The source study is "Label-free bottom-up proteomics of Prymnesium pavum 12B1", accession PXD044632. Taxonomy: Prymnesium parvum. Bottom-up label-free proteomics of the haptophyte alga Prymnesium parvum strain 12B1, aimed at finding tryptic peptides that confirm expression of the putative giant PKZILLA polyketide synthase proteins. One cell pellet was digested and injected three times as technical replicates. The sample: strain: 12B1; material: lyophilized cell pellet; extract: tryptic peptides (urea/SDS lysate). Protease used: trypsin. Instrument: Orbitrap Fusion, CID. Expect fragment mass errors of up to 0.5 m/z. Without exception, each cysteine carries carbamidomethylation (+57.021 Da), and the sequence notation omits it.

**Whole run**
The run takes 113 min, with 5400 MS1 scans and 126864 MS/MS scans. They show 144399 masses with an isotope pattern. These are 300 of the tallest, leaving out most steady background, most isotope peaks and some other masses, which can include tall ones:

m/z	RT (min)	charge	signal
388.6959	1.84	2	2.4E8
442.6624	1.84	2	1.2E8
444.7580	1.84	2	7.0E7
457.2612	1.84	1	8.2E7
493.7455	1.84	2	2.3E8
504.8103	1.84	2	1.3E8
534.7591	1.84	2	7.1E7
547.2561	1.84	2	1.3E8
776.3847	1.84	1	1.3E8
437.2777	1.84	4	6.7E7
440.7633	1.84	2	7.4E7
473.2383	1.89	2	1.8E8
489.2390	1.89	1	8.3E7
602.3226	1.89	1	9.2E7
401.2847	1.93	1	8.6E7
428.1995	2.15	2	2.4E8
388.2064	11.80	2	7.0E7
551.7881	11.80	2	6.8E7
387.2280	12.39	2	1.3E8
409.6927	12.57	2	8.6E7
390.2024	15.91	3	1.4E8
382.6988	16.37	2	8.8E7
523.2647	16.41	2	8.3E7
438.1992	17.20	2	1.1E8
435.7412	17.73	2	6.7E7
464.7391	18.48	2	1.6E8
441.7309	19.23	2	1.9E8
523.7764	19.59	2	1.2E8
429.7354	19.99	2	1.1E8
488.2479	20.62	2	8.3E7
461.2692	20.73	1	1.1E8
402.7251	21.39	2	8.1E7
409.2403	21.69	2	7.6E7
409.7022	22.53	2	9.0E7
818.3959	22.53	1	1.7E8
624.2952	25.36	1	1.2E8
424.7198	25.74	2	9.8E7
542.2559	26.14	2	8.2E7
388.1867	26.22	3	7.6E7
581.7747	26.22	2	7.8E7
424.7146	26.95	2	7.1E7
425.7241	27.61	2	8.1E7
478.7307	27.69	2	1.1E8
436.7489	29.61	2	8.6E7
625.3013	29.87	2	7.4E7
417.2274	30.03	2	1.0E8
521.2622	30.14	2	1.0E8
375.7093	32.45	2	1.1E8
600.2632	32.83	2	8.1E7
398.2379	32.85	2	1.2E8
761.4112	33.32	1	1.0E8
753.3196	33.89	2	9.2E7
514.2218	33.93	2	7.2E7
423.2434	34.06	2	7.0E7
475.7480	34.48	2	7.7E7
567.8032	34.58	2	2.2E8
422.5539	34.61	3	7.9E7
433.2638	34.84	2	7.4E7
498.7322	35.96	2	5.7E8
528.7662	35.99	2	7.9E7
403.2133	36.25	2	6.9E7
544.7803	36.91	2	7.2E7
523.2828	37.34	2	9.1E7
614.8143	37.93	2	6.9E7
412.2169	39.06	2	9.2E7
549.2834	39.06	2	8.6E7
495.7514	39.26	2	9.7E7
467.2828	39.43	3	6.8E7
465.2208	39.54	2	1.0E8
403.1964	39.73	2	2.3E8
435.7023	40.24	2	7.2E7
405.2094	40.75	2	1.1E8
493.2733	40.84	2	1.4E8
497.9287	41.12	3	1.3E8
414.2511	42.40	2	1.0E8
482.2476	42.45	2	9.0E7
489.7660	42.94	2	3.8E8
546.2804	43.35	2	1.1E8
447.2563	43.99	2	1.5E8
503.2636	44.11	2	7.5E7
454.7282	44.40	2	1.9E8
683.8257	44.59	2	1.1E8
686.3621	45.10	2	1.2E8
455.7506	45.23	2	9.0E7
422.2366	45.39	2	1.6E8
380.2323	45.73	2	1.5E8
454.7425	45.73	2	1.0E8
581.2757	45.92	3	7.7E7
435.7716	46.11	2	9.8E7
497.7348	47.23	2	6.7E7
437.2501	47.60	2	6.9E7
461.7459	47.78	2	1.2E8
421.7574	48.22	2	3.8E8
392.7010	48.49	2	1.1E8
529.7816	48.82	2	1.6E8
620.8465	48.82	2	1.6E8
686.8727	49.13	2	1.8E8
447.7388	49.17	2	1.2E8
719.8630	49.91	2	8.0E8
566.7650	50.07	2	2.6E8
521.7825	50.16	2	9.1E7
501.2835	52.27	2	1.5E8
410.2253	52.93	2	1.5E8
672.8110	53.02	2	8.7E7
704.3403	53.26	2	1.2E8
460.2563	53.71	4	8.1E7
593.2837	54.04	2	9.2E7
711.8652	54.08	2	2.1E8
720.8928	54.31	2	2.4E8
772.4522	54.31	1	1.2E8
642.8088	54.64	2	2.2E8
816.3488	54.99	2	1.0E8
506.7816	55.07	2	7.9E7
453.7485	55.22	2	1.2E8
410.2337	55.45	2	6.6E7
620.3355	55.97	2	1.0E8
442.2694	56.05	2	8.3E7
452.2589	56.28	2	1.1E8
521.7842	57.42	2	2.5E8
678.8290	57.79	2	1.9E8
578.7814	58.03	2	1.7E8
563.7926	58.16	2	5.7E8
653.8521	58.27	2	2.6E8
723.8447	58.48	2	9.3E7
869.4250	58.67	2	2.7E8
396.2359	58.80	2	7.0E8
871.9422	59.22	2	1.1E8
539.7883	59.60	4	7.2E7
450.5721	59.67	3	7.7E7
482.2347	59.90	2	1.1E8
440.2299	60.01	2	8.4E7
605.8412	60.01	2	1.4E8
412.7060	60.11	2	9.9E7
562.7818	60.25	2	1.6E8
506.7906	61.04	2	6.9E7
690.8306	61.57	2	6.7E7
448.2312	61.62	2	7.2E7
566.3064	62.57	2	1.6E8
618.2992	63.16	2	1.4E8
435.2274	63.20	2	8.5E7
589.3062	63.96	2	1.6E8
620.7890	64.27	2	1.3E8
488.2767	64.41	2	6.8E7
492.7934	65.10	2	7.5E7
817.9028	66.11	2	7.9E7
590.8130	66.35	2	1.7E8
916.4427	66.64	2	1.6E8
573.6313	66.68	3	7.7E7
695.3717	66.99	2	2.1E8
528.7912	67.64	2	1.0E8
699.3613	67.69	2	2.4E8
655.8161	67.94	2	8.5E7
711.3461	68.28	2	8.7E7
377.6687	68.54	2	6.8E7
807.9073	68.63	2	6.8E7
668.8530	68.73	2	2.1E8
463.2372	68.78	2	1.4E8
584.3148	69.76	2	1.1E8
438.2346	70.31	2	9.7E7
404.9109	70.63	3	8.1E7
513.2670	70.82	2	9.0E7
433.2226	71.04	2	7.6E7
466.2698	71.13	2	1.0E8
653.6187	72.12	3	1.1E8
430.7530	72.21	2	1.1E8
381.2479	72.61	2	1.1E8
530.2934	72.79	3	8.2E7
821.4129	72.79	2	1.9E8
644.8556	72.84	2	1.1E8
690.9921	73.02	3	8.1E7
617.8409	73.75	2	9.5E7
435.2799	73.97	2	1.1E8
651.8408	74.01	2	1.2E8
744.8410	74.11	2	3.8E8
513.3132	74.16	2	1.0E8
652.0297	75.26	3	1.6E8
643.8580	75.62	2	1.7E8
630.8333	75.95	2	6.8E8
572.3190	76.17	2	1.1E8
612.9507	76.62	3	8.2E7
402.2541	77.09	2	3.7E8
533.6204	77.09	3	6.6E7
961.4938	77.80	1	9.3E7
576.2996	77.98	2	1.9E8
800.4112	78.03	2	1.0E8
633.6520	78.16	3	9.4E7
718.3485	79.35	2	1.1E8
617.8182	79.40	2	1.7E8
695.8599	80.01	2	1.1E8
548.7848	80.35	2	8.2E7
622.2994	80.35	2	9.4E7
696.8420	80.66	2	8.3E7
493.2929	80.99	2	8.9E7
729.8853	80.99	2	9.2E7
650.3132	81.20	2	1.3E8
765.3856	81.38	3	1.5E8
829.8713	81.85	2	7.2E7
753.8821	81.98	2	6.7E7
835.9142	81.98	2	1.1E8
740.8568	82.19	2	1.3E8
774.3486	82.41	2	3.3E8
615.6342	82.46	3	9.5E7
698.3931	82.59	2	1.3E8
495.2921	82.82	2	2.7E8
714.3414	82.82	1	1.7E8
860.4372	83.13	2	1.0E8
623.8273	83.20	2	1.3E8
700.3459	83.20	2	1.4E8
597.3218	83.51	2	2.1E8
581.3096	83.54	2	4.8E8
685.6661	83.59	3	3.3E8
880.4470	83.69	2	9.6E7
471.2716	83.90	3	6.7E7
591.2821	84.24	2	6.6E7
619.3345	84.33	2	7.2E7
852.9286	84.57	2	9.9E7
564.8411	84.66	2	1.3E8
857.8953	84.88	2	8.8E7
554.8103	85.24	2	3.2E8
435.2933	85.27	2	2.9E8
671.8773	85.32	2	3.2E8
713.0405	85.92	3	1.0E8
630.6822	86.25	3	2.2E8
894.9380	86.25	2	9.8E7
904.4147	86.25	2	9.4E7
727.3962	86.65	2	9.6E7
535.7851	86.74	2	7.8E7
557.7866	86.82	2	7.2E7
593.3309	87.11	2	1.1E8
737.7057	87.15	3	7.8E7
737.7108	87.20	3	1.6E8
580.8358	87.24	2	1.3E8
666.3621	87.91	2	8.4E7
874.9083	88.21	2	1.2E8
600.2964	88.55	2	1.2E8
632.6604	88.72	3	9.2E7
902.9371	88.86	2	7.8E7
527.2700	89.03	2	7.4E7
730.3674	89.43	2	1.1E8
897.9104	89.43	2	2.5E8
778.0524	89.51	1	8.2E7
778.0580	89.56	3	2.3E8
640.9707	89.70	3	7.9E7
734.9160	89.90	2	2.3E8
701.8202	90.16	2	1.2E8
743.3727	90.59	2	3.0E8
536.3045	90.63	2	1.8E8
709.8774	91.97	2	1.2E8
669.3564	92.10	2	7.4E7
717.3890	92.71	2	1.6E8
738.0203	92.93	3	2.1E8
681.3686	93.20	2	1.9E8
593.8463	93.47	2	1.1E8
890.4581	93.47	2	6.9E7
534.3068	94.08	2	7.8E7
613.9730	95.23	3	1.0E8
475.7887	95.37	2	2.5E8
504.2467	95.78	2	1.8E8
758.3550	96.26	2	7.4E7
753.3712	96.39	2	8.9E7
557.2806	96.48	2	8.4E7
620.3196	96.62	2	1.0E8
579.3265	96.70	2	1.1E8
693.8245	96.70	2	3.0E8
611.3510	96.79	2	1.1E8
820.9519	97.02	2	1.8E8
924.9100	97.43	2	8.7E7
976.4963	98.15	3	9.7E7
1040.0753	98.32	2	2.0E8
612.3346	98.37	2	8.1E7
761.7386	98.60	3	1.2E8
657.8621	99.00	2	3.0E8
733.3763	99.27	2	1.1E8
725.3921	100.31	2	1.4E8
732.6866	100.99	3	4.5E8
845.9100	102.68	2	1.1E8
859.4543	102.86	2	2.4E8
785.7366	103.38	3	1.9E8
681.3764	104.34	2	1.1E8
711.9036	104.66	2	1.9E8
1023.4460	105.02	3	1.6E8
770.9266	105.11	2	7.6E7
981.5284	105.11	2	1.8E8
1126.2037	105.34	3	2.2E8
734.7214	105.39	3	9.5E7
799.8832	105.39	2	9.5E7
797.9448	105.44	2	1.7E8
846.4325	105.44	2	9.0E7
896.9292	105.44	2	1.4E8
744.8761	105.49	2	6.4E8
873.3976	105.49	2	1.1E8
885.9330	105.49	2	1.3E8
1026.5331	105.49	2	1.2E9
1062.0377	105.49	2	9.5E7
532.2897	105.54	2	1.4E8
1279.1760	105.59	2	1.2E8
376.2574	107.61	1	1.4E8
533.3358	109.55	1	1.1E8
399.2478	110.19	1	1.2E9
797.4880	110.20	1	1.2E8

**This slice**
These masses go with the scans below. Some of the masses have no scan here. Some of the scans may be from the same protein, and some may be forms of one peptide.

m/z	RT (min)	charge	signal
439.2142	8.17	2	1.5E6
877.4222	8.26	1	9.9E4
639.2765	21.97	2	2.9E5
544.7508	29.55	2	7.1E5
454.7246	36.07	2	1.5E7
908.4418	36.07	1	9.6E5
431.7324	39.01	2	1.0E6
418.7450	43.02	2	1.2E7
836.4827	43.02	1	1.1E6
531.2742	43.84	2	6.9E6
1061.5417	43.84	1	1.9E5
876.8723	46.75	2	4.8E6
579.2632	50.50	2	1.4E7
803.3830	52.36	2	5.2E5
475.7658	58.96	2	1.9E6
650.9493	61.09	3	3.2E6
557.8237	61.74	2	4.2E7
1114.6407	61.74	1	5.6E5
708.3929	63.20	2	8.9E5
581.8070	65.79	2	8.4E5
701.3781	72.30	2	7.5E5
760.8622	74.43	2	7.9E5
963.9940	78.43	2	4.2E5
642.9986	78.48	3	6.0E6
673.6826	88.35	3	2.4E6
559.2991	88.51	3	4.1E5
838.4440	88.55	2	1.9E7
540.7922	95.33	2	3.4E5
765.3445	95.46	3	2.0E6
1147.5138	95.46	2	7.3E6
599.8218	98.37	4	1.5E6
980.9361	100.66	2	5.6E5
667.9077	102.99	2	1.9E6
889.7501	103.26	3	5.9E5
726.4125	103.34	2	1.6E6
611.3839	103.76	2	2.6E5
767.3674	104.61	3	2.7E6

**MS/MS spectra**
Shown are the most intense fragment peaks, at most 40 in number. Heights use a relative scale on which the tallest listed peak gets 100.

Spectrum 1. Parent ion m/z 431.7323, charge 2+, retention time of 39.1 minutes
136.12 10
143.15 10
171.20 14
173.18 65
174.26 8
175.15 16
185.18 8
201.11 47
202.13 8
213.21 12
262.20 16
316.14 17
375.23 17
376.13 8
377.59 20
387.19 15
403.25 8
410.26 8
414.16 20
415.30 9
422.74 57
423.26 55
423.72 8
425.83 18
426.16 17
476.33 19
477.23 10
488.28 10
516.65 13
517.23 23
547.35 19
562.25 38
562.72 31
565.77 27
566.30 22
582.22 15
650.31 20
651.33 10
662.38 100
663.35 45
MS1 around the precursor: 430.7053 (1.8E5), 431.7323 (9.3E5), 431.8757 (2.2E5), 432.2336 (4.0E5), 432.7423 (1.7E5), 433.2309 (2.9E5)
Peak assignments: 173.18 (a2) | 201.11 (b2) | 316.14 (b3) | 375.23 (y7++) | 387.19 (b4) | 422.74 (precursor-H2O++) | 476.33 (y4) | 547.35 (y5) | 662.38 (y6) | 663.35 (y6 13C)
Proposed sequence: LSDASKNK (likely, 80%); alternatively TVDSLTAR (unlikely, 10%)
Source protein: Poly A polymerase head domain-containing protein (AB1Y20_015964, A0AB34K2J7), if the peptide is right

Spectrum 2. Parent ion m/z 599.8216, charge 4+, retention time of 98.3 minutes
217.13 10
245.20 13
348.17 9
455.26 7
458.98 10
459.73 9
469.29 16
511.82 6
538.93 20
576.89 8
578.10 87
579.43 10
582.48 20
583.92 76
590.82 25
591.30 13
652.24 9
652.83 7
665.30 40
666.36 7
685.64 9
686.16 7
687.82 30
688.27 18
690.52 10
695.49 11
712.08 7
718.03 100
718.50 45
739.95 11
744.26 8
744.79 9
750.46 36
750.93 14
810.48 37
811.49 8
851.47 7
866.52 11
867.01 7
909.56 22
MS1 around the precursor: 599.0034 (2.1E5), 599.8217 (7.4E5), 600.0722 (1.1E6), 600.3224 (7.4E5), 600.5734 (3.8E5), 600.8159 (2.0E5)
Peak assignments: 217.13 (a2) | 245.20 (b2) | 348.17 (y6++) | 455.26 (y8++) | 469.29 (y4) | 511.82 (y9++) | 578.10 (y17+++) | 579.43 (b12-H2O++) | 582.48 (y5) | 652.24 (b13++) | 665.30 (b6) | 666.36 (b6 13C) | 687.82 (b14++) | 690.52 (y13++) | 695.49 (y6) | 718.03 (y21+++) | 739.95 (y14++) | 750.46 (y22+++) | 810.48 (y7) | 811.49 (y7 13C) | 851.47 (b17++) | 866.52 (y17++) | 909.56 (y8)
Proposed sequence: M[+15.9949]PPSVHPGVVTGQALVDLLNHAK (confident, 99%)
Source protein: fructose-bisphosphate aldolase (AB1Y20_009884, A0AB34K6M5)

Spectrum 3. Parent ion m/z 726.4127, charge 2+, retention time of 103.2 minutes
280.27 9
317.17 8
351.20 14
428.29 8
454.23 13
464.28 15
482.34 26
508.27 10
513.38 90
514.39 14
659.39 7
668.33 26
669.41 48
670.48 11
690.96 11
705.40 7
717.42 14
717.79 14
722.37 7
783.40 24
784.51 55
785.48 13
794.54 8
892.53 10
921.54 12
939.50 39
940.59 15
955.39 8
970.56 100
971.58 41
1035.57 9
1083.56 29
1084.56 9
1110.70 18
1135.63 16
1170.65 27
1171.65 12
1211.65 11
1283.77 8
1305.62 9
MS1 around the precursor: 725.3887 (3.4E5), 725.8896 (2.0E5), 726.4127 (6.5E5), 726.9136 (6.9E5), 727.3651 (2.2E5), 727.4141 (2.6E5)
Peak assignments: 317.17 (y3) | 351.20 (b4-H2O) | 454.23 (a5) | 464.28 (b5-H2O) | 482.34 (b5) | 513.38 (y5) | 514.39 (y5 13C) | 668.33 (b6) | 669.41 (y7) | 670.48 (y7 13C) | 690.96 (y13++) | 717.42 (precursor-H2O++) | 783.40 (b7) | 784.51 (y8) | 785.48 (y8 13C) | 921.54 (b9-H2O) | 939.50 (b9) | 940.59 (b9 13C) | 970.56 (y9) | 971.58 (y9 13C) | 1083.56 (y10) | 1084.56 (y10 13C) | 1135.63 (b11) | 1170.65 (y11) | 1171.65 (y11 13C) | 1283.77 (y12) | 1305.62 (b13)
Proposed sequence: APLSLWDGVPVAVK (confident, 99%)
Source protein: Amidase domain-containing protein (AB1Y20_007345, A0AB34IWY3)

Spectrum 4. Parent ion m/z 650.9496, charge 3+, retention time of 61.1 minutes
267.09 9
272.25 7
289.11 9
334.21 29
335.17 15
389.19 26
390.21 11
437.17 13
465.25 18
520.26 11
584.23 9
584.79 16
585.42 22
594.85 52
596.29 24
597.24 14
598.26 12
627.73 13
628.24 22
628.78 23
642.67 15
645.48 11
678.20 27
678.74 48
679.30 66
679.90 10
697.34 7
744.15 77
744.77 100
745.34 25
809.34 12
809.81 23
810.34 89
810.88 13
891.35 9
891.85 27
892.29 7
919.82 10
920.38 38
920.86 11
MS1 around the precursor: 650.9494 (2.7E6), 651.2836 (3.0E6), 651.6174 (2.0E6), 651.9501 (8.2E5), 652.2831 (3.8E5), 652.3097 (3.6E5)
Peak assignments: 272.25 (y2) | 334.21 (b3) | 465.25 (b4) | 520.26 (y4-NH3) | 584.23 (y10++) | 596.29 (b5) | 628.24 (y11++) | 678.74 (y12++) | 679.30 (b12++) | 697.34 (b6) | 744.15 (y13++) | 809.81 (y14++) | 891.35 (y15++) | 919.82 (y16++)
Proposed sequence: LGYMMTSPGVCCGQHPR (confident, 99%)
Source protein: Uncharacterized protein (AB1Y20_006305, A0AB34J4A6)

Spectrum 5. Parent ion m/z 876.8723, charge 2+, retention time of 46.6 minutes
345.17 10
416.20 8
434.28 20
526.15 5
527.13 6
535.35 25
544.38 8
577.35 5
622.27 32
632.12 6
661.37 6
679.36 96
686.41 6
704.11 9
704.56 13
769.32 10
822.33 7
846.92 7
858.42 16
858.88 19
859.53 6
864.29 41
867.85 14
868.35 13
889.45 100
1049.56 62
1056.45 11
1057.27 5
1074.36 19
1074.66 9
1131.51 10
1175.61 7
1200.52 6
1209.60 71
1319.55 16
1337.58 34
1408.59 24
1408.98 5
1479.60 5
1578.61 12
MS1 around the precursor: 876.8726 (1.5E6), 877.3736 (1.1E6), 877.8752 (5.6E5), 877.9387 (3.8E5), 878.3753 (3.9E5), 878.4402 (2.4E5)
Peak assignments: 345.17 (b3) | 416.20 (b4) | 434.28 (y3) | 526.15 (b5-H2O) | 527.13 (b5-NH3) | 535.35 (y4) | 544.38 (b5) | 622.27 (y5) | 661.37 (y6-H2O) | 679.36 (y6) | 686.41 (b6-H2O) | 769.32 (y13++) | 864.29 (b7) | 867.85 (precursor-H2O++) | 889.45 (y8) | 1049.56 (y9) | 1056.45 (b9-H2O) | 1057.27 (b9-H2O 13C) | 1074.36 (b9) | 1131.51 (b10) | 1200.52 (b11-H2O) | 1209.60 (y10) | 1319.55 (b12) | 1337.58 (y11) | 1408.59 (y12) | 1479.60 (b13) | 1578.61 (b14)
Proposed sequence: SQEAQCCPLGSTCVR (confident, 99%)
Source protein: Uncharacterized protein (AB1Y20_006305, A0AB34J4A6)

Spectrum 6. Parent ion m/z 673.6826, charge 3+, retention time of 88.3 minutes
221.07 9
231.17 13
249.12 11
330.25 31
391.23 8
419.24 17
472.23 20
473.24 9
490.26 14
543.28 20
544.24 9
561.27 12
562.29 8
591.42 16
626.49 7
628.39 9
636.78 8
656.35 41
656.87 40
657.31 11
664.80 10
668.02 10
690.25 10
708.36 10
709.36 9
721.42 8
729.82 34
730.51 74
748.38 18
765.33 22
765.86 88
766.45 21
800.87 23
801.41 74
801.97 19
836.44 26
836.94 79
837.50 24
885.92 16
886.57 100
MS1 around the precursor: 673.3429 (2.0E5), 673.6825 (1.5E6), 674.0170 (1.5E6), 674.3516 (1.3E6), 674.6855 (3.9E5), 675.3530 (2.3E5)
Peak assignments: 221.07 (a2) | 231.17 (b2-H2O) | 249.12 (b2) | 330.25 (b3-H2O) | 391.23 (a4) | 419.24 (b4) | 472.23 (b5-H2O) | 473.24 (b5-H2O 13C) | 490.26 (b5) | 543.28 (b6-H2O) | 544.24 (b6-H2O 13C) | 561.27 (b6) | 636.78 (b13++) | 656.35 (y13++) | 668.02 (precursor-H2O+++) | 708.36 (b7) | 729.82 (y14++) | 748.38 (y7) | 765.86 (y15++) | 801.41 (y16++) | 836.44 (y17++) | 885.92 (y18++)
Proposed sequence: FTVAAAFGNVHGVYAPGNVK (probable, 90%)
Source protein: fructose-bisphosphate aldolase (AB1Y20_009884, A0AB34K6M5)

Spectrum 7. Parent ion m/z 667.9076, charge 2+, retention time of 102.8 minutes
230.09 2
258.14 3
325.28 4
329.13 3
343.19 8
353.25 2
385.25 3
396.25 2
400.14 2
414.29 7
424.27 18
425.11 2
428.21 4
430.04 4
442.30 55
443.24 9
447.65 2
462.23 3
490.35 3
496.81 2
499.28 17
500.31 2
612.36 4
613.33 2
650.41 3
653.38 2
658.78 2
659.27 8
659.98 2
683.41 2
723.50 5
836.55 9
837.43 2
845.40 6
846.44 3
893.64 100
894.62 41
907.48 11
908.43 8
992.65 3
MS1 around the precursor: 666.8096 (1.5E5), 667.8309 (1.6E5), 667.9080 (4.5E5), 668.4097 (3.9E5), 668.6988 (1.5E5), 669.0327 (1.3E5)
Peak assignments: 230.09 (b3) | 325.28 (b4-H2O) | 343.19 (b4) | 385.25 (y3-NH3) | 414.29 (a5) | 424.27 (b5-H2O) | 425.11 (b5-H2O 13C) | 442.30 (b5) | 443.24 (b5 13C) | 499.28 (y4) | 500.31 (y4 13C) | 612.36 (y5) | 683.41 (y6) | 723.50 (b8) | 836.55 (b9) | 837.43 (b9 13C) | 893.64 (y8) | 894.62 (y8 13C) | 992.65 (y9)
Proposed sequence: GATLVPIAIPNLR (confident, 99%)
Source protein: Amidase domain-containing protein (AB1Y20_007345, A0AB34IWY3)

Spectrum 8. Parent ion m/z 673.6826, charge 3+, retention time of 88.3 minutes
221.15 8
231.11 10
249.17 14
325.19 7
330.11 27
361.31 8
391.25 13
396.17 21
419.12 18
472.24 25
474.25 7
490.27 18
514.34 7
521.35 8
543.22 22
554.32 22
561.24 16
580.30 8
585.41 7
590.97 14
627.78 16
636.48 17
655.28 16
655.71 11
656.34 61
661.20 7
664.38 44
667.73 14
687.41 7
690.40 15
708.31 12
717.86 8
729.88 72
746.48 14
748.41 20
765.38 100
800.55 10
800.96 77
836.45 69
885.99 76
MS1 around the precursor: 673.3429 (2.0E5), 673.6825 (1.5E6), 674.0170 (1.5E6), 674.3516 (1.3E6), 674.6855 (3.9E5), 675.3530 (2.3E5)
The same precursor as scan 6 and at about the same time. The peaks in common include scan 6's b7, b13++, y7, y13++, y14++, y16++, y17++ and y18++.
Peak assignments: 221.15 (a2) | 231.11 (b2-H2O) | 249.17 (b2) | 330.11 (b3-H2O) | 391.25 (a4) | 419.12 (b4 or y12+++) | 472.24 (b5-H2O) | 490.27 (b5) | 514.34 (y5) | 521.35 (y10++) | 543.22 (b6-H2O) | 561.24 (b6) | 585.41 (y6) | 636.48 (b13++) | 656.34 (y13++) | 667.73 (precursor-H2O+++) | 690.40 (b7-H2O) | 708.31 (b7) | 717.86 (b14++) | 729.88 (y14++) | 748.41 (y7) | 765.38 (b8 or y15++) | 800.96 (y16++) | 836.45 (y17++) | 885.99 (y18++)
Proposed sequence: FTVAAAFGNVHGVYAPGNVK (confident, 99%)
Source protein: fructose-bisphosphate aldolase (AB1Y20_009884, A0AB34K6M5)

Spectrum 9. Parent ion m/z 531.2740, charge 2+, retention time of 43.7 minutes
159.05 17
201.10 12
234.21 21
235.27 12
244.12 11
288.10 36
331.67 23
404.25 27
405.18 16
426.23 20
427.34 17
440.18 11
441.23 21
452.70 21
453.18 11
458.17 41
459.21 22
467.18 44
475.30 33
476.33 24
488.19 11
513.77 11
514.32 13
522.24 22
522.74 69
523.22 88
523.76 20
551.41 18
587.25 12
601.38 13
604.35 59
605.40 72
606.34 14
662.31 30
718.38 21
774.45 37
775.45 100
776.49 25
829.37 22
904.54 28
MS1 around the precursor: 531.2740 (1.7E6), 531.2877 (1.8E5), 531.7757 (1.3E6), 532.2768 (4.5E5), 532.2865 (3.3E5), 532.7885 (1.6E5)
Peak assignments: 159.05 (b2) | 234.21 (y2) | 288.10 (b3) | 404.25 (y4) | 440.18 (b5-H2O) | 458.17 (b5) | 475.30 (y5) | 522.74 (precursor-H2O++) | 523.22 (precursor-NH3++) | 587.25 (b6) | 604.35 (y6) | 774.45 (y8)
Proposed sequence: TGEGLEAGLSK (confident, 99%)
Source protein: ADP-ribosylation factor-like protein 3 (AB1Y20_022692, A0AB34JJJ3)

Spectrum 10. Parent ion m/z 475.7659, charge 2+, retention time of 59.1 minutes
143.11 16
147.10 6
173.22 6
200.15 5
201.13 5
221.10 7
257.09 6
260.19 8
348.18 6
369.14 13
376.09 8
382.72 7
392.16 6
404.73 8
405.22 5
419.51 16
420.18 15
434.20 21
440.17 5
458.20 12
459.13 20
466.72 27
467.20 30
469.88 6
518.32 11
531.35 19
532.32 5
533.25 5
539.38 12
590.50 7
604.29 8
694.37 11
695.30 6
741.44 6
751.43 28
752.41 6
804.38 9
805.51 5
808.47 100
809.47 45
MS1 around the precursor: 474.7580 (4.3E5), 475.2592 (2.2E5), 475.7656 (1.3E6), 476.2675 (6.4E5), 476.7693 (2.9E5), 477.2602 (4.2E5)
Peak assignments: 143.11 (b2) | 147.10 (y1) | 200.15 (b3) | 257.09 (b4) | 260.19 (y2) | 392.16 (a5) | 404.73 (y8++) | 420.18 (b5) | 440.17 (y9++) | 466.72 (precursor-H2O++) | 531.35 (y5) | 532.32 (y5 13C) | 694.37 (y6) | 695.30 (y6 13C) | 751.43 (y7) | 752.41 (y7 13C) | 804.38 (b9) | 805.51 (b9 13C) | 808.47 (y8) | 809.47 (y8 13C)
Proposed sequence: AAGGYSALLK (confident, 99%)
Source protein: PS II complex 12 kDa extrinsic protein (AB1Y20_003773, A0AB34J7H6)

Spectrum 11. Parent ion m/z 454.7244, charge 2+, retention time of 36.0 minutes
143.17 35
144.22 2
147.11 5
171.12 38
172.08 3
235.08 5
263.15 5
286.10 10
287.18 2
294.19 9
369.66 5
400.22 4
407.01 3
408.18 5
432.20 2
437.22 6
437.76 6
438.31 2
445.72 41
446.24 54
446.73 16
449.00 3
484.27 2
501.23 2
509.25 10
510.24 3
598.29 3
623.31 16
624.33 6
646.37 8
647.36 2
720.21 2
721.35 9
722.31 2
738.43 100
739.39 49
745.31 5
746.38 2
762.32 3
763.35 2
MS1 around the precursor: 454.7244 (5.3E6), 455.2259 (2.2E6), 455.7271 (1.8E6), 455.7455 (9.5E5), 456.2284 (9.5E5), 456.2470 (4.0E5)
Peak assignments: 143.17 (a2) | 147.11 (y1) | 171.12 (b2) | 286.10 (b3) | 294.19 (y2) | 369.66 (y6++) | 400.22 (b4) | 408.18 (y3) | 445.72 (precursor-H2O++) | 484.27 (b5-NH3) | 501.23 (b5) | 509.25 (y4) | 510.24 (y4 13C) | 598.29 (b6-NH3) | 623.31 (y5) | 624.33 (y5 13C) | 721.35 (y6-NH3) | 722.31 (y6-NH3 13C) | 738.43 (y6) | 739.39 (y6 13C) | 745.31 (b7-NH3) | 746.38 (b7-NH3 13C) | 762.32 (b7) | 763.35 (b7 13C)
Proposed sequence: GLDNTNFK (confident, 99%)
Source protein: fructose-bisphosphate aldolase (AB1Y20_009884, A0AB34K6M5)

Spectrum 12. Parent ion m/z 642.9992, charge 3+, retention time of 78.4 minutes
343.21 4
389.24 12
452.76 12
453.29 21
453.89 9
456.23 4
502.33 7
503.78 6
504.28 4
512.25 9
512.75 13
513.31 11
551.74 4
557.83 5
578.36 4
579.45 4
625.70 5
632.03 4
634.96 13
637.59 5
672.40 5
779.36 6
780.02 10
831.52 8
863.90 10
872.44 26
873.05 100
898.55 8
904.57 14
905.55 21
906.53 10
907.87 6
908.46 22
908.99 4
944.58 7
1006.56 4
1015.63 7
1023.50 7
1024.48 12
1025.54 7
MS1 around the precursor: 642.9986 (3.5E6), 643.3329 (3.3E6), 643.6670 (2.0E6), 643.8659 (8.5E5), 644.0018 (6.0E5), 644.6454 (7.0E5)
Peak assignments: 343.21 (a4) | 452.76 (y8++ or b9-H2O++) | 504.28 (y4-NH3) | 512.75 (b10++) | 578.36 (y5) | 672.40 (b7) | 898.55 (y17-H2O++) | 904.57 (y8) | 1023.50 (b10)
Proposed sequence: LAGEDVSHITPTQGFNIK (probable, 90%)
Source protein: ADP-ribosylation factor-like protein 3 (AB1Y20_022692, A0AB34JJJ3)

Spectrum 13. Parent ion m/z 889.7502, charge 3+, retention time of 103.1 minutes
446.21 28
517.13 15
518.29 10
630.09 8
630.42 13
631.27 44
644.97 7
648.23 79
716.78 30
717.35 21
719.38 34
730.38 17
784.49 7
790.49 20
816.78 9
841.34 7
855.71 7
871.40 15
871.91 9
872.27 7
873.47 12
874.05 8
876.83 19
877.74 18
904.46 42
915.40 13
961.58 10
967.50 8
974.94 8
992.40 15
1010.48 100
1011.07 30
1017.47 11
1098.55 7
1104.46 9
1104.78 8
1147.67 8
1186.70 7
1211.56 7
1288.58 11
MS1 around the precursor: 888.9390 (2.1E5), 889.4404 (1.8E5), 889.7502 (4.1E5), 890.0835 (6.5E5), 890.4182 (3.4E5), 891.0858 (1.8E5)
Peak assignments: 446.21 (y4) | 517.13 (b5-H2O) | 644.97 (b12++) | 648.23 (b6) | 717.35 (a7) | 719.38 (y6) | 790.49 (y7) | 816.78 (b16-H2O++) | 873.47 (b17-H2O++) | 876.83 (y16++) | 904.46 (y8) | 915.40 (b9) | 974.94 (b19++) | 1010.48 (y19++) | 1017.47 (y9) | 1104.46 (y10) | 1211.56 (b23++) | 1288.58 (b12)
Proposed sequence: ENGYAIPAVNCVTSSSINACLEAAR (probable, 90%)
Source protein: fructose-bisphosphate aldolase (AB1Y20_009884, A0AB34K6M5)

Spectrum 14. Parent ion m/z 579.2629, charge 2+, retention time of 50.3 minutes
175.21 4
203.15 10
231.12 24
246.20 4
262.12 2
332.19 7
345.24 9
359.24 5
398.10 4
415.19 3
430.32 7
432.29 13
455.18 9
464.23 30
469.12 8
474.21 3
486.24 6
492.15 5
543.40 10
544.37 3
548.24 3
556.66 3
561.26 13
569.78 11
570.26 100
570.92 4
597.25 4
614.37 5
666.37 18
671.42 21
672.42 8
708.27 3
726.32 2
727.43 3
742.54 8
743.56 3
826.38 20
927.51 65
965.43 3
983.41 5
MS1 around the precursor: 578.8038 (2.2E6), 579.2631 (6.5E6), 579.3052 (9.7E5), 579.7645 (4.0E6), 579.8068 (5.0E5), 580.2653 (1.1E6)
Peak assignments: 175.21 (y1) | 203.15 (a2) | 231.12 (b2) | 332.19 (b3) | 345.24 (y3) | 415.19 (y4-NH3) | 432.29 (y4) | 455.18 (y8-H2O++) | 464.23 (a4 or y8++) | 474.21 (b4-H2O) | 492.15 (b4) | 561.26 (b5-H2O) | 570.26 (precursor-H2O++) | 666.37 (y6) | 708.27 (b6-H2O) | 726.32 (b6) | 826.38 (y7) | 927.51 (y8) | 965.43 (b9-H2O) | 983.41 (b9)
Proposed sequence: TETCSFSGLR (confident, 99%)
Source protein: Large ribosomal subunit protein eL24-related N-terminal domain-containing protein (AB1Y20_002716, A0AB34JCK1)

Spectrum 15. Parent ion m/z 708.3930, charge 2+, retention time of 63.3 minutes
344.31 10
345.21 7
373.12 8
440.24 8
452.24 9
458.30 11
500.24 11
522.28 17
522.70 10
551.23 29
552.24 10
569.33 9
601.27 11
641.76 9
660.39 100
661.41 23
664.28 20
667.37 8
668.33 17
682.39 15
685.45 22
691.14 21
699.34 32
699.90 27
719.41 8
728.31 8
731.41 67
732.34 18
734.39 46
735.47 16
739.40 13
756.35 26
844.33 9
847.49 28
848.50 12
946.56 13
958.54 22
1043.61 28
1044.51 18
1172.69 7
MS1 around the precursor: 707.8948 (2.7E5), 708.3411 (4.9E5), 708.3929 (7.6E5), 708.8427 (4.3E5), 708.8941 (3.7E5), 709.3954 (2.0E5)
Peak assignments: 345.21 (b4) | 440.24 (b5-H2O) | 458.30 (b5) | 660.39 (y6) | 661.41 (y6 13C) | 667.37 (b7-H2O) | 668.33 (b7-NH3) | 685.45 (b7) | 699.34 (precursor-H2O++) | 731.41 (y7) | 732.34 (y7 13C) | 739.40 (b8-NH3) | 756.35 (b8) | 958.54 (y9)
Proposed sequence: VTGSLNLAPTSTVR (probable, 90%)
Source protein: Endoplasmic reticulum vesicle transporter C-terminal domain-containing protein (AB1Y20_010665, A0AB34IP82)

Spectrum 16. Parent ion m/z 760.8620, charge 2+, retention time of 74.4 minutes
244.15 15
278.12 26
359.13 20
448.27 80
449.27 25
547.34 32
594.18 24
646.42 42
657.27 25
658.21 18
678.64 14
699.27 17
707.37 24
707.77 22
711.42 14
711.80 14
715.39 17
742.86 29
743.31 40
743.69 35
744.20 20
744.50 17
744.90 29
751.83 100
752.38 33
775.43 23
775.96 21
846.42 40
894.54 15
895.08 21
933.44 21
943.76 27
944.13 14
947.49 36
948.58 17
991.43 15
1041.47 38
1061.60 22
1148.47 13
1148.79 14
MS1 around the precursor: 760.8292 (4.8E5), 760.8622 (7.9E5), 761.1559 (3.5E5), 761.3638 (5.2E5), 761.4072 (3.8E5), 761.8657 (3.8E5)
Peak assignments: 244.15 (b3) | 278.12 (y2) | 448.27 (y4) | 449.27 (y4 13C) | 547.34 (y5) | 646.42 (y6) | 657.27 (b7-H2O) | 751.83 (precursor-H2O++) | 775.43 (y7) | 846.42 (y8) | 947.49 (y9) | 948.58 (y9 13C) | 1061.60 (y10) | 1148.47 (y11)
Proposed sequence: EGGESNTAEVVGLMK (confident, 99%)
Source protein: Amidase domain-containing protein (AB1Y20_007345, A0AB34IWY3)

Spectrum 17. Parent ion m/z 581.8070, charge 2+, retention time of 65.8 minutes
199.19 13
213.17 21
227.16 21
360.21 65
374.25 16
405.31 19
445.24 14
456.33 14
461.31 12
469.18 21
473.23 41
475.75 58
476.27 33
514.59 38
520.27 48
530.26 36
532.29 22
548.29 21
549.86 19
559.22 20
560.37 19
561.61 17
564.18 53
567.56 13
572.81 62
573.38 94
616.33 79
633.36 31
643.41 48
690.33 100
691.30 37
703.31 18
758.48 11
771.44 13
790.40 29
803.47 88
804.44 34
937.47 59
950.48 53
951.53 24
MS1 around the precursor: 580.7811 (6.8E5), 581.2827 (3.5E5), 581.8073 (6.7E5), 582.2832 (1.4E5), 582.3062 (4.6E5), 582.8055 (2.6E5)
Peak assignments: 213.17 (b2) | 360.21 (b3) | 405.31 (y4) | 445.24 (a4) | 473.23 (b4) | 475.75 (y9++) | 520.27 (y5) | 530.26 (b5) | 532.29 (y10++) | 572.81 (precursor-H2O++) | 633.36 (y6) | 643.41 (b6) | 690.33 (y7) | 691.30 (y7 13C) | 758.48 (b7) | 803.47 (y8) | 804.44 (y8 13C) | 950.48 (y9) | 951.53 (y9 13C)
Proposed sequence: VLM[+15.9949]LGLDNSGK (confident, 99%)
Source protein: ADP-ribosylation factor-like protein 3 (AB1Y20_022692, A0AB34JJJ3)

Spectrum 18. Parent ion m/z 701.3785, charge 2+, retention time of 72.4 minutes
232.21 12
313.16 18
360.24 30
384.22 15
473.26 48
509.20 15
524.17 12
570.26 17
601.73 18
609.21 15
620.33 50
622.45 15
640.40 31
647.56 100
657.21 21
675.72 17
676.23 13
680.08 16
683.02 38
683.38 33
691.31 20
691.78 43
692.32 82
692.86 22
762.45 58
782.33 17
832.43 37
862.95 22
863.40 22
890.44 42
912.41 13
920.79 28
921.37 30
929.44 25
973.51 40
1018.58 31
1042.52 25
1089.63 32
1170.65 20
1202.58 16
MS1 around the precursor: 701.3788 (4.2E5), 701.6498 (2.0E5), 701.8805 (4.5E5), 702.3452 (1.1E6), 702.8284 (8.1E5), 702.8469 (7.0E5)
Peak assignments: 232.21 (y2) | 313.16 (b3) | 360.24 (y3) | 384.22 (b4) | 473.26 (y4) | 620.33 (y5) | 622.45 (b6-H2O) | 640.40 (b6) | 691.31 (y6) | 692.32 (precursor-H2O++) | 762.45 (y7) | 782.33 (b8) | 890.44 (y8) | 912.41 (b9-NH3) | 929.44 (b9) | 1018.58 (y9) | 1042.52 (b10) | 1089.63 (y10) | 1170.65 (b11) | 1202.58 (y11)
Proposed sequence: AQLAQQAAFLQGR (confident, 99%)
Source protein: Endoplasmic reticulum vesicle transporter C-terminal domain-containing protein (AB1Y20_010665, A0AB34IP82)

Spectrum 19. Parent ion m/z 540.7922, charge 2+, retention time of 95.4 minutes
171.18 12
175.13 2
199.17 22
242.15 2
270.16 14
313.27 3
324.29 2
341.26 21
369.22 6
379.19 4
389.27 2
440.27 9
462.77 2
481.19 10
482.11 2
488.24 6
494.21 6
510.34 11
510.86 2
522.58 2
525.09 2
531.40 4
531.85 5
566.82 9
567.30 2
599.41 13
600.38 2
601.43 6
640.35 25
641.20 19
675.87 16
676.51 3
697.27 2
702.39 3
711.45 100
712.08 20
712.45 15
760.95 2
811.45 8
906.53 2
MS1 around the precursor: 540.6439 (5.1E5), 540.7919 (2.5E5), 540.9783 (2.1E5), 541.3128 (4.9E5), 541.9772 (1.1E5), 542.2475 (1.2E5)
Peak assignments: 175.13 (y1) | 242.15 (a3) | 270.16 (b3) | 341.26 (a4) | 369.22 (b4) | 379.19 (y3) | 440.27 (b5) | 494.21 (y4) | 531.85 (precursor-H2O++) | 702.39 (b7) | 811.45 (y7)
Proposed sequence: VGLVAFDGFR (confident, 99%)
Source protein: Endoplasmic reticulum vesicle transporter C-terminal domain-containing protein (AB1Y20_010665, A0AB34IP82)

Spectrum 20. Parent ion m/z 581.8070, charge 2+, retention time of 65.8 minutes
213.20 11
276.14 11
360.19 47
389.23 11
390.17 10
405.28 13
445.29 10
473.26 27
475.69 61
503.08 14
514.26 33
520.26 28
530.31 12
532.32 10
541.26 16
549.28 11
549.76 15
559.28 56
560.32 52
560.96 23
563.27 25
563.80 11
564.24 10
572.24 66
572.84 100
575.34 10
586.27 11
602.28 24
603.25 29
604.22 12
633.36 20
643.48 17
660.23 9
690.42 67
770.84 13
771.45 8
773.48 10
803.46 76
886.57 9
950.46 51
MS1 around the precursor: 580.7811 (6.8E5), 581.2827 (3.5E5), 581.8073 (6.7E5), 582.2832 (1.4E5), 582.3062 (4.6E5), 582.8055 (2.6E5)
Same precursor as scan 17 and at about the same time. The peaks in common include scan 17's y4, y5, y6, y7, y8, y9, y9++ and y10++.
Peak assignments: 213.20 (b2) | 360.19 (b3) | 405.28 (y4) | 445.29 (a4) | 473.26 (b4) | 475.69 (y9++) | 520.26 (y5) | 530.31 (b5) | 532.32 (y10++) | 572.84 (precursor-H2O++) | 633.36 (y6) | 643.48 (b6) | 690.42 (y7) | 803.46 (y8) | 950.46 (y9)
Proposed sequence: VLM[+15.9949]LGLDNSGK (confident, 99%)
Source protein: ADP-ribosylation factor-like protein 3 (AB1Y20_022692, A0AB34JJJ3)

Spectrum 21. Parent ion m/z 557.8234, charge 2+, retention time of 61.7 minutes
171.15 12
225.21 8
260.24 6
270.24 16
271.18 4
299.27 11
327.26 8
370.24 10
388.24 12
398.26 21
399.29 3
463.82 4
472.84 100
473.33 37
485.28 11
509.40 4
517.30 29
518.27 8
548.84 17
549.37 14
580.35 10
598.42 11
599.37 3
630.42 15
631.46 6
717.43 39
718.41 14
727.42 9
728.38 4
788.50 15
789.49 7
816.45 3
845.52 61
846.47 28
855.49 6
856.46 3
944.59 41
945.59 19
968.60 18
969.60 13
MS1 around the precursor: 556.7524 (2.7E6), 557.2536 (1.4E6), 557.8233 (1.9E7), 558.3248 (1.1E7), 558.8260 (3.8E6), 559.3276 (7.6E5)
Peak assignments: 171.15 (b2) | 260.24 (y2) | 270.24 (b3) | 299.27 (a4) | 327.26 (b4) | 370.24 (y3-H2O or a5) | 388.24 (y3) | 398.26 (b5) | 399.29 (b5 13C) | 463.82 (y9-H2O++) | 472.84 (y9++) | 485.28 (b6) | 517.30 (y4) | 518.27 (y4 13C) | 548.84 (precursor-H2O++) | 580.35 (b7-H2O) | 598.42 (b7) | 599.37 (b7 13C) | 630.42 (y5) | 631.46 (y5 13C) | 717.43 (y6) | 718.41 (y6 13C) | 727.42 (b8) | 728.38 (b8 13C) | 788.50 (y7) | 789.49 (y7 13C) | 845.52 (y8) | 846.47 (y8 13C) | 855.49 (b9) | 856.46 (b9 13C) | 944.59 (y9) | 945.59 (y9 13C) | 968.60 (b10) | 969.60 (b10 13C)
Proposed sequence: AVVGASLEQIK (confident, 99%)
Source protein: Large ribosomal subunit protein eL24-related N-terminal domain-containing protein (AB1Y20_002716, A0AB34JCK1)

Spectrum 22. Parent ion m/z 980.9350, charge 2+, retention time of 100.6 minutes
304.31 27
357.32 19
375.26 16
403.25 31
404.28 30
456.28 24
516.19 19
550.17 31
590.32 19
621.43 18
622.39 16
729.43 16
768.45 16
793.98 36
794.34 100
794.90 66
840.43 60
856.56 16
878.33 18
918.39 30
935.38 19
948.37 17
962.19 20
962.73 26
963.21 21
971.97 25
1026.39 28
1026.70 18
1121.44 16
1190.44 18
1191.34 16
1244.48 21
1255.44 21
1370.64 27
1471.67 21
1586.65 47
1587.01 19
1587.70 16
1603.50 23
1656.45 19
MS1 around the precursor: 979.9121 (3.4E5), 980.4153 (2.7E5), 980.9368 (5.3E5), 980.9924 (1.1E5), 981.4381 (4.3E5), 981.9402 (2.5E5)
Peak assignments: 375.26 (b3) | 404.28 (y4) | 590.32 (y5) | 794.34 (y13++) | 840.43 (y7) | 918.39 (b8-NH3) | 935.38 (b8) | 971.97 (precursor-H2O++) | 1026.39 (y8) | 1121.44 (b9) | 1190.44 (b10-H2O) | 1191.34 (b10-H2O 13C) | 1370.64 (y11) | 1471.67 (y12) | 1586.65 (y13)
Proposed sequence: M[+15.9949]NIDTDTQWSYWSGIK (confident, 99%)
Source protein: fructose-bisphosphate aldolase (AB1Y20_009884, A0AB34K6M5)

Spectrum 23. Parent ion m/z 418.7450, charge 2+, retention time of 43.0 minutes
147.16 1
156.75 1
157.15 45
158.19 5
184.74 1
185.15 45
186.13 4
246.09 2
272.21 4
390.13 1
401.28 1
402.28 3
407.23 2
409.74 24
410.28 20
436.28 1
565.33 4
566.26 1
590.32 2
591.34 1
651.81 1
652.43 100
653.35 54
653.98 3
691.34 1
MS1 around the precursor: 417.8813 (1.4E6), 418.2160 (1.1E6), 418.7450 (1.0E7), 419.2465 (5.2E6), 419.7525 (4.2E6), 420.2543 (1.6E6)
Peak assignments: 147.16 (y1) | 157.15 (a2) | 185.15 (b2) | 272.21 (b3) | 402.28 (y4) | 409.74 (precursor-H2O++) | 565.33 (y5) | 566.26 (y5 13C) | 652.43 (y6) | 653.35 (y6 13C)
Proposed sequence: AISYGVVK (confident, 99%)
Source protein: fructose-bisphosphate aldolase (AB1Y20_009884, A0AB34K6M5)

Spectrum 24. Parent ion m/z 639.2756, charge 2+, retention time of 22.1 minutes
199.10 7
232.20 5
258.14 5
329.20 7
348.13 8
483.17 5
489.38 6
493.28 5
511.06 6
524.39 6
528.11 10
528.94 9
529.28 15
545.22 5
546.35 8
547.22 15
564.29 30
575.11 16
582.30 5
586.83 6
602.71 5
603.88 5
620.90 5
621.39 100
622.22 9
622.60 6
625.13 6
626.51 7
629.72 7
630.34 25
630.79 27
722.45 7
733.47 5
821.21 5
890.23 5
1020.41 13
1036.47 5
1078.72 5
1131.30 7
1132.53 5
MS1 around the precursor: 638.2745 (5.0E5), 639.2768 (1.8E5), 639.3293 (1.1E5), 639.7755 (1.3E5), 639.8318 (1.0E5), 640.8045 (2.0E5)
Peak assignments: 489.38 (y4) | 528.11 (b6-NH3) | 545.22 (b6) | 575.11 (y10++) | 603.88 (y11++) | 630.34 (precursor-H2O++) | 733.47 (y6) | 890.23 (b9) | 1020.41 (y9)
Proposed sequence: AGEGDDDETLQK (confident, 99%)
Source protein: Poly A polymerase head domain-containing protein (AB1Y20_015964, A0AB34K2J7)

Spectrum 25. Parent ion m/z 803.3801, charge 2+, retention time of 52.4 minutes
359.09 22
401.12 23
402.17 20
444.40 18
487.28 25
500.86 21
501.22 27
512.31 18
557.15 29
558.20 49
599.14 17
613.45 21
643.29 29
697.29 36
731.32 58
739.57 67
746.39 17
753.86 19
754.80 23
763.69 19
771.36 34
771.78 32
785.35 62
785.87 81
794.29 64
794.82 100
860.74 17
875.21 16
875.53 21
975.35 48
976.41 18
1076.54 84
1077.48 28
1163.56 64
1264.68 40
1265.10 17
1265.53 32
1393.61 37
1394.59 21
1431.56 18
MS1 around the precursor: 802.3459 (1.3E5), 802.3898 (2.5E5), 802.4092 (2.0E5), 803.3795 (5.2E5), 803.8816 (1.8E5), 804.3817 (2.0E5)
Peak assignments: 359.09 (y3) | 487.28 (y4) | 512.31 (b5-H2O) | 613.45 (b6-H2O) | 697.29 (y12++) | 731.32 (y6) | 746.39 (b7) | 753.86 (y13++) | 794.29 (precursor-H2O++) | 875.53 (b8) | 975.35 (y8) | 976.41 (y8 13C) | 1076.54 (y9) | 1077.48 (y9 13C) | 1163.56 (y10) | 1264.68 (y11) | 1393.61 (y12) | 1394.59 (y12 13C) | 1431.56 (b13)
Proposed sequence: VLETSTDEDEQLAR (confident, 99%)
Source protein: Uncharacterized protein (AB1Y20_013211, A0AB34IMI1)

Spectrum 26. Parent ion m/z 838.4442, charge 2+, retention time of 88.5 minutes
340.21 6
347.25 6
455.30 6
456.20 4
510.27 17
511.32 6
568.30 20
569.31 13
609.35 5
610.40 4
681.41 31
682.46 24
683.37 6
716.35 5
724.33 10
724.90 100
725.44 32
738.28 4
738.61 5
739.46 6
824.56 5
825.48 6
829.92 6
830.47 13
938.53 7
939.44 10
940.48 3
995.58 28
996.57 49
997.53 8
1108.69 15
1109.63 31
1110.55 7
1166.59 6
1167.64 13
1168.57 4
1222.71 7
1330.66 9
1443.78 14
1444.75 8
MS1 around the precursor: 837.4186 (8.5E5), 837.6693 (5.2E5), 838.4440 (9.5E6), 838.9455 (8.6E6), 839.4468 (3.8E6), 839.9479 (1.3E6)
Peak assignments: 347.25 (y3) | 455.30 (b4) | 510.27 (y4) | 511.32 (y4 13C) | 568.30 (b5) | 609.35 (y5) | 681.41 (b6) | 724.33 (y13++) | 738.61 (b7) | 938.53 (y8) | 939.44 (b9) | 940.48 (b9 13C) | 995.58 (y9) | 1108.69 (y10) | 1166.59 (b11)
Proposed sequence: LDPEILGNSQVYISK (confident, 99%)
Source protein: fructose-bisphosphate aldolase (AB1Y20_009884, A0AB34K6M5)

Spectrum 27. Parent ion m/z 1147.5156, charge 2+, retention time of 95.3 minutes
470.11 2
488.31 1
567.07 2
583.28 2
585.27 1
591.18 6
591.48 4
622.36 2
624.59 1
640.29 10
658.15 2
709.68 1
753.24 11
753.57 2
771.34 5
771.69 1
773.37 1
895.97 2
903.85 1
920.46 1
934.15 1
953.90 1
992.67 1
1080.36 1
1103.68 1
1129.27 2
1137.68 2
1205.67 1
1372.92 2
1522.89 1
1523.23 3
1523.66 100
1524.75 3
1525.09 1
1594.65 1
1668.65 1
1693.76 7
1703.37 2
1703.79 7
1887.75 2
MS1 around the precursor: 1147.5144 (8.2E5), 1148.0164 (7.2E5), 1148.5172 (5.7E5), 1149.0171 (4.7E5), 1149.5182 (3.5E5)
Peak assignments: 591.18 (y5) | 640.29 (b7-H2O) | 753.24 (b8-H2O) | 771.34 (b8) | 1523.66 (y13) | 1524.75 (y13 13C) | 1693.76 (y15) | 1703.79 (b16) | 1887.75 (b18)
Proposed sequence: SVADDLGIPCEGECSLPSYPK (probable, 90%)
Source protein: fructose-bisphosphate aldolase (AB1Y20_009884, A0AB34K6M5)

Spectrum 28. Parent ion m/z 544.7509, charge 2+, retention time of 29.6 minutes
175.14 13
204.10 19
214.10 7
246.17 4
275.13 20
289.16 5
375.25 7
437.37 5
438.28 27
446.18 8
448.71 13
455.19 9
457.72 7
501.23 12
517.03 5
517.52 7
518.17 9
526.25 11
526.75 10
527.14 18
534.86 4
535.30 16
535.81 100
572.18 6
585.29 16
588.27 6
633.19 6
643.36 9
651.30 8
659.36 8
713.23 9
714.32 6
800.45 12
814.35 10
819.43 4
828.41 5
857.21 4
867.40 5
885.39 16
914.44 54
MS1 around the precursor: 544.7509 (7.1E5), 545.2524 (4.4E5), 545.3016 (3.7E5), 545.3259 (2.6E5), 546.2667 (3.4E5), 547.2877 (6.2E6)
Peak assignments: 175.14 (b2) | 204.10 (y2 or a3) | 214.10 (b3-H2O) | 275.13 (y3) | 289.16 (b4) | 438.28 (y4) | 448.71 (y9-H2O++) | 457.72 (y9++) | 501.23 (y10++) | 535.81 (precursor-H2O++) | 585.29 (y5) | 633.19 (b7-H2O) | 651.30 (b7) | 713.23 (y6) | 714.32 (y6 13C) | 800.45 (y7) | 814.35 (b8) | 867.40 (b9-H2O) | 885.39 (b9) | 914.44 (y9)
Proposed sequence: SSGGSQFYAGK (confident, 99%)
Source protein: fructose-bisphosphate aldolase (AB1Y20_009884, A0AB34K6M5)

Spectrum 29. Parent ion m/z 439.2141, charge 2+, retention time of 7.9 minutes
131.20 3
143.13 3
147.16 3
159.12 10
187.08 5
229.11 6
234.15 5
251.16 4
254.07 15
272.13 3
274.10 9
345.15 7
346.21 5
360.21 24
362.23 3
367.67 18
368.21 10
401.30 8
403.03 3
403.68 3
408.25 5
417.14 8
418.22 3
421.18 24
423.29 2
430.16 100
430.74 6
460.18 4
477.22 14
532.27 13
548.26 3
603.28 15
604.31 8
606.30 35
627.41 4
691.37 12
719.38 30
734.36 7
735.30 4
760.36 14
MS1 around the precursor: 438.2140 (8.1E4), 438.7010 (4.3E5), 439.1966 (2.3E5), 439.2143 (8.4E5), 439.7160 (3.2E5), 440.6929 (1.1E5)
Peak assignments: 131.20 (a2) | 147.16 (y1) | 159.12 (b2) | 234.15 (y2) | 254.07 (b3-H2O) | 272.13 (b3) | 345.15 (y3-NH3) | 360.21 (y6++) | 362.23 (y3) | 401.30 (b4) | 430.16 (precursor-H2O++) | 460.18 (y4-NH3) | 477.22 (y4) | 606.30 (y5) | 627.41 (b6-NH3) | 719.38 (y6)
Proposed sequence: GTLEDQSK (confident, 99%)
Source protein: Large ribosomal subunit protein eL24-related N-terminal domain-containing protein (AB1Y20_002716, A0AB34JCK1)

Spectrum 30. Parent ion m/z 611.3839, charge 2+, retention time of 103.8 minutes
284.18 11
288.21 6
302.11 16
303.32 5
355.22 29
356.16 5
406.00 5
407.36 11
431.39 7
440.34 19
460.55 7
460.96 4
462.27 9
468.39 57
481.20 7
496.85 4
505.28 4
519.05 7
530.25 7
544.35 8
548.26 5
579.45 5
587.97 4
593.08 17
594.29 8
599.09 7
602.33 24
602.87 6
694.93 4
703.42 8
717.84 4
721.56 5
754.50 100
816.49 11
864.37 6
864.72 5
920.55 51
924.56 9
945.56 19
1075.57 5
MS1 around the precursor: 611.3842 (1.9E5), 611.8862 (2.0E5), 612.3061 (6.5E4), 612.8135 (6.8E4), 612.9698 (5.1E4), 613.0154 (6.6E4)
Peak assignments: 355.22 (b4) | 356.16 (b4 13C) | 431.39 (y3) | 440.34 (a5) | 468.39 (b5) | 544.35 (y4) | 602.33 (precursor-H2O++) | 754.50 (y6) | 924.56 (y8)
Proposed sequence: ALIGIPLLQQR (confident, 99%)
Source protein: Poly A polymerase head domain-containing protein (AB1Y20_015964, A0AB34K2J7)

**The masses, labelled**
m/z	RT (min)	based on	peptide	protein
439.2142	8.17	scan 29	GTLEDQSK	Large ribosomal subunit protein eL24-related N-terminal domain-containing protein (A0AB34JCK1)
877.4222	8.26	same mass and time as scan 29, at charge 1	GTLEDQSK	Large ribosomal subunit protein eL24-related N-terminal domain-containing protein (A0AB34JCK1)
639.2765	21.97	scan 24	AGEGDDDETLQK	Poly A polymerase head domain-containing protein (A0AB34K2J7)
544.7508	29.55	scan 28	SSGGSQFYAGK	fructose-bisphosphate aldolase (A0AB34K6M5)
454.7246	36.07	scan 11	GLDNTNFK	fructose-bisphosphate aldolase (A0AB34K6M5)
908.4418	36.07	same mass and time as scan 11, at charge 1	GLDNTNFK	fructose-bisphosphate aldolase (A0AB34K6M5)
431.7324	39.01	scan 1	LSDASKNK (uncertain)	Poly A polymerase head domain-containing protein (A0AB34K2J7), if the peptide is right
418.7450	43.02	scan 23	AISYGVVK	fructose-bisphosphate aldolase (A0AB34K6M5)
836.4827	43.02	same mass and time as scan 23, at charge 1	AISYGVVK	fructose-bisphosphate aldolase (A0AB34K6M5)
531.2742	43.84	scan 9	TGEGLEAGLSK	ADP-ribosylation factor-like protein 3 (A0AB34JJJ3)
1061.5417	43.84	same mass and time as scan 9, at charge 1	TGEGLEAGLSK	ADP-ribosylation factor-like protein 3 (A0AB34JJJ3)
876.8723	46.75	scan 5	SQEAQCCPLGSTCVR	Uncharacterized protein (A0AB34J4A6)
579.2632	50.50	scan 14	TETCSFSGLR	Large ribosomal subunit protein eL24-related N-terminal domain-containing protein (A0AB34JCK1)
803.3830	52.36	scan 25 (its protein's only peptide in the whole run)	VLETSTDEDEQLAR	Uncharacterized protein (A0AB34IMI1) (rests on one peptide)
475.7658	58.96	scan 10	AAGGYSALLK	PS II complex 12 kDa extrinsic protein (A0AB34J7H6)
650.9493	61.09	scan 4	LGYMMTSPGVCCGQHPR	Uncharacterized protein (A0AB34J4A6)
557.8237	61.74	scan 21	AVVGASLEQIK	Large ribosomal subunit protein eL24-related N-terminal domain-containing protein (A0AB34JCK1)
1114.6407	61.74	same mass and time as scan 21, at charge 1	AVVGASLEQIK	Large ribosomal subunit protein eL24-related N-terminal domain-containing protein (A0AB34JCK1)
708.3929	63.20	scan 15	VTGSLNLAPTSTVR	Endoplasmic reticulum vesicle transporter C-terminal domain-containing protein (A0AB34IP82)
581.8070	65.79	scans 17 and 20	VLM[+15.9949]LGLDNSGK	ADP-ribosylation factor-like protein 3 (A0AB34JJJ3)
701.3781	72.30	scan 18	AQLAQQAAFLQGR	Endoplasmic reticulum vesicle transporter C-terminal domain-containing protein (A0AB34IP82)
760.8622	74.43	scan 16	EGGESNTAEVVGLMK	Amidase domain-containing protein (A0AB34IWY3)
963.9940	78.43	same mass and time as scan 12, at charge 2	LAGEDVSHITPTQGFNIK	ADP-ribosylation factor-like protein 3 (A0AB34JJJ3)
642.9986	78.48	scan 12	LAGEDVSHITPTQGFNIK	ADP-ribosylation factor-like protein 3 (A0AB34JJJ3)
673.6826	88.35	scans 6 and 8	FTVAAAFGNVHGVYAPGNVK	fructose-bisphosphate aldolase (A0AB34K6M5)
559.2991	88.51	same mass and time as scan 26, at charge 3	LDPEILGNSQVYISK	fructose-bisphosphate aldolase (A0AB34K6M5)
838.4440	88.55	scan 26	LDPEILGNSQVYISK	fructose-bisphosphate aldolase (A0AB34K6M5)
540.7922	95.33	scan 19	VGLVAFDGFR	Endoplasmic reticulum vesicle transporter C-terminal domain-containing protein (A0AB34IP82)
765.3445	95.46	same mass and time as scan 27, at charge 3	SVADDLGIPCEGECSLPSYPK	fructose-bisphosphate aldolase (A0AB34K6M5)
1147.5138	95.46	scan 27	SVADDLGIPCEGECSLPSYPK	fructose-bisphosphate aldolase (A0AB34K6M5)
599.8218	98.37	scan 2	M[+15.9949]PPSVHPGVVTGQALVDLLNHAK	fructose-bisphosphate aldolase (A0AB34K6M5)
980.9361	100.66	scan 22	M[+15.9949]NIDTDTQWSYWSGIK	fructose-bisphosphate aldolase (A0AB34K6M5)
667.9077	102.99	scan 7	GATLVPIAIPNLR	Amidase domain-containing protein (A0AB34IWY3)
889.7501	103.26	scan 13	ENGYAIPAVNCVTSSSINACLEAAR	fructose-bisphosphate aldolase (A0AB34K6M5)
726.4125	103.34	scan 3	APLSLWDGVPVAVK	Amidase domain-containing protein (A0AB34IWY3)
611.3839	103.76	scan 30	ALIGIPLLQQR	Poly A polymerase head domain-containing protein (A0AB34K2J7)
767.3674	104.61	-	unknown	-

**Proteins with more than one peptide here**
- Scans 2, 6, 8, 11, 13, 22, 23, 26, 27 and 28: 9 peptides of fructose-bisphosphate aldolase (AB1Y20_009884, A0AB34K6M5). These scans cover residues 39-107, 118-136, 272-306 and 335-358 of its 444 residues.
- Scans 3, 7 and 16: 3 peptides of Amidase domain-containing protein (AB1Y20_007345, A0AB34IWY3). These scans cover residues 214-227, 445-457 and 548-562 of its 639 residues.
- Scans 4 and 5: 2 peptides of Uncharacterized protein (AB1Y20_006305, A0AB34J4A6). These scans cover residues 47-78 of its 232 residues.
- Scans 9, 12, 17 and 20: 3 peptides of ADP-ribosylation factor-like protein 3 (AB1Y20_022692, A0AB34JJJ3). These scans cover residues 19-29, 36-53 and 161-171 of its 179 residues.
- Scans 14, 21 and 29: 3 peptides of Large ribosomal subunit protein eL24-related N-terminal domain-containing protein (AB1Y20_002716, A0AB34JCK1). These scans cover residues 5-14, 64-71 and 84-94 of its 161 residues.
- Scans 15, 18 and 19: 3 peptides of Endoplasmic reticulum vesicle transporter C-terminal domain-containing protein (AB1Y20_010665, A0AB34IP82). These scans cover residues 2-11, 173-185 and 441-454 of its 618 residues.
- Scans 24 and 30: 2 peptides of Poly A polymerase head domain-containing protein (AB1Y20_015964, A0AB34K2J7). These scans cover residues 656-667 and 978-988 of its 1053 residues. Scan 1 may belong here too.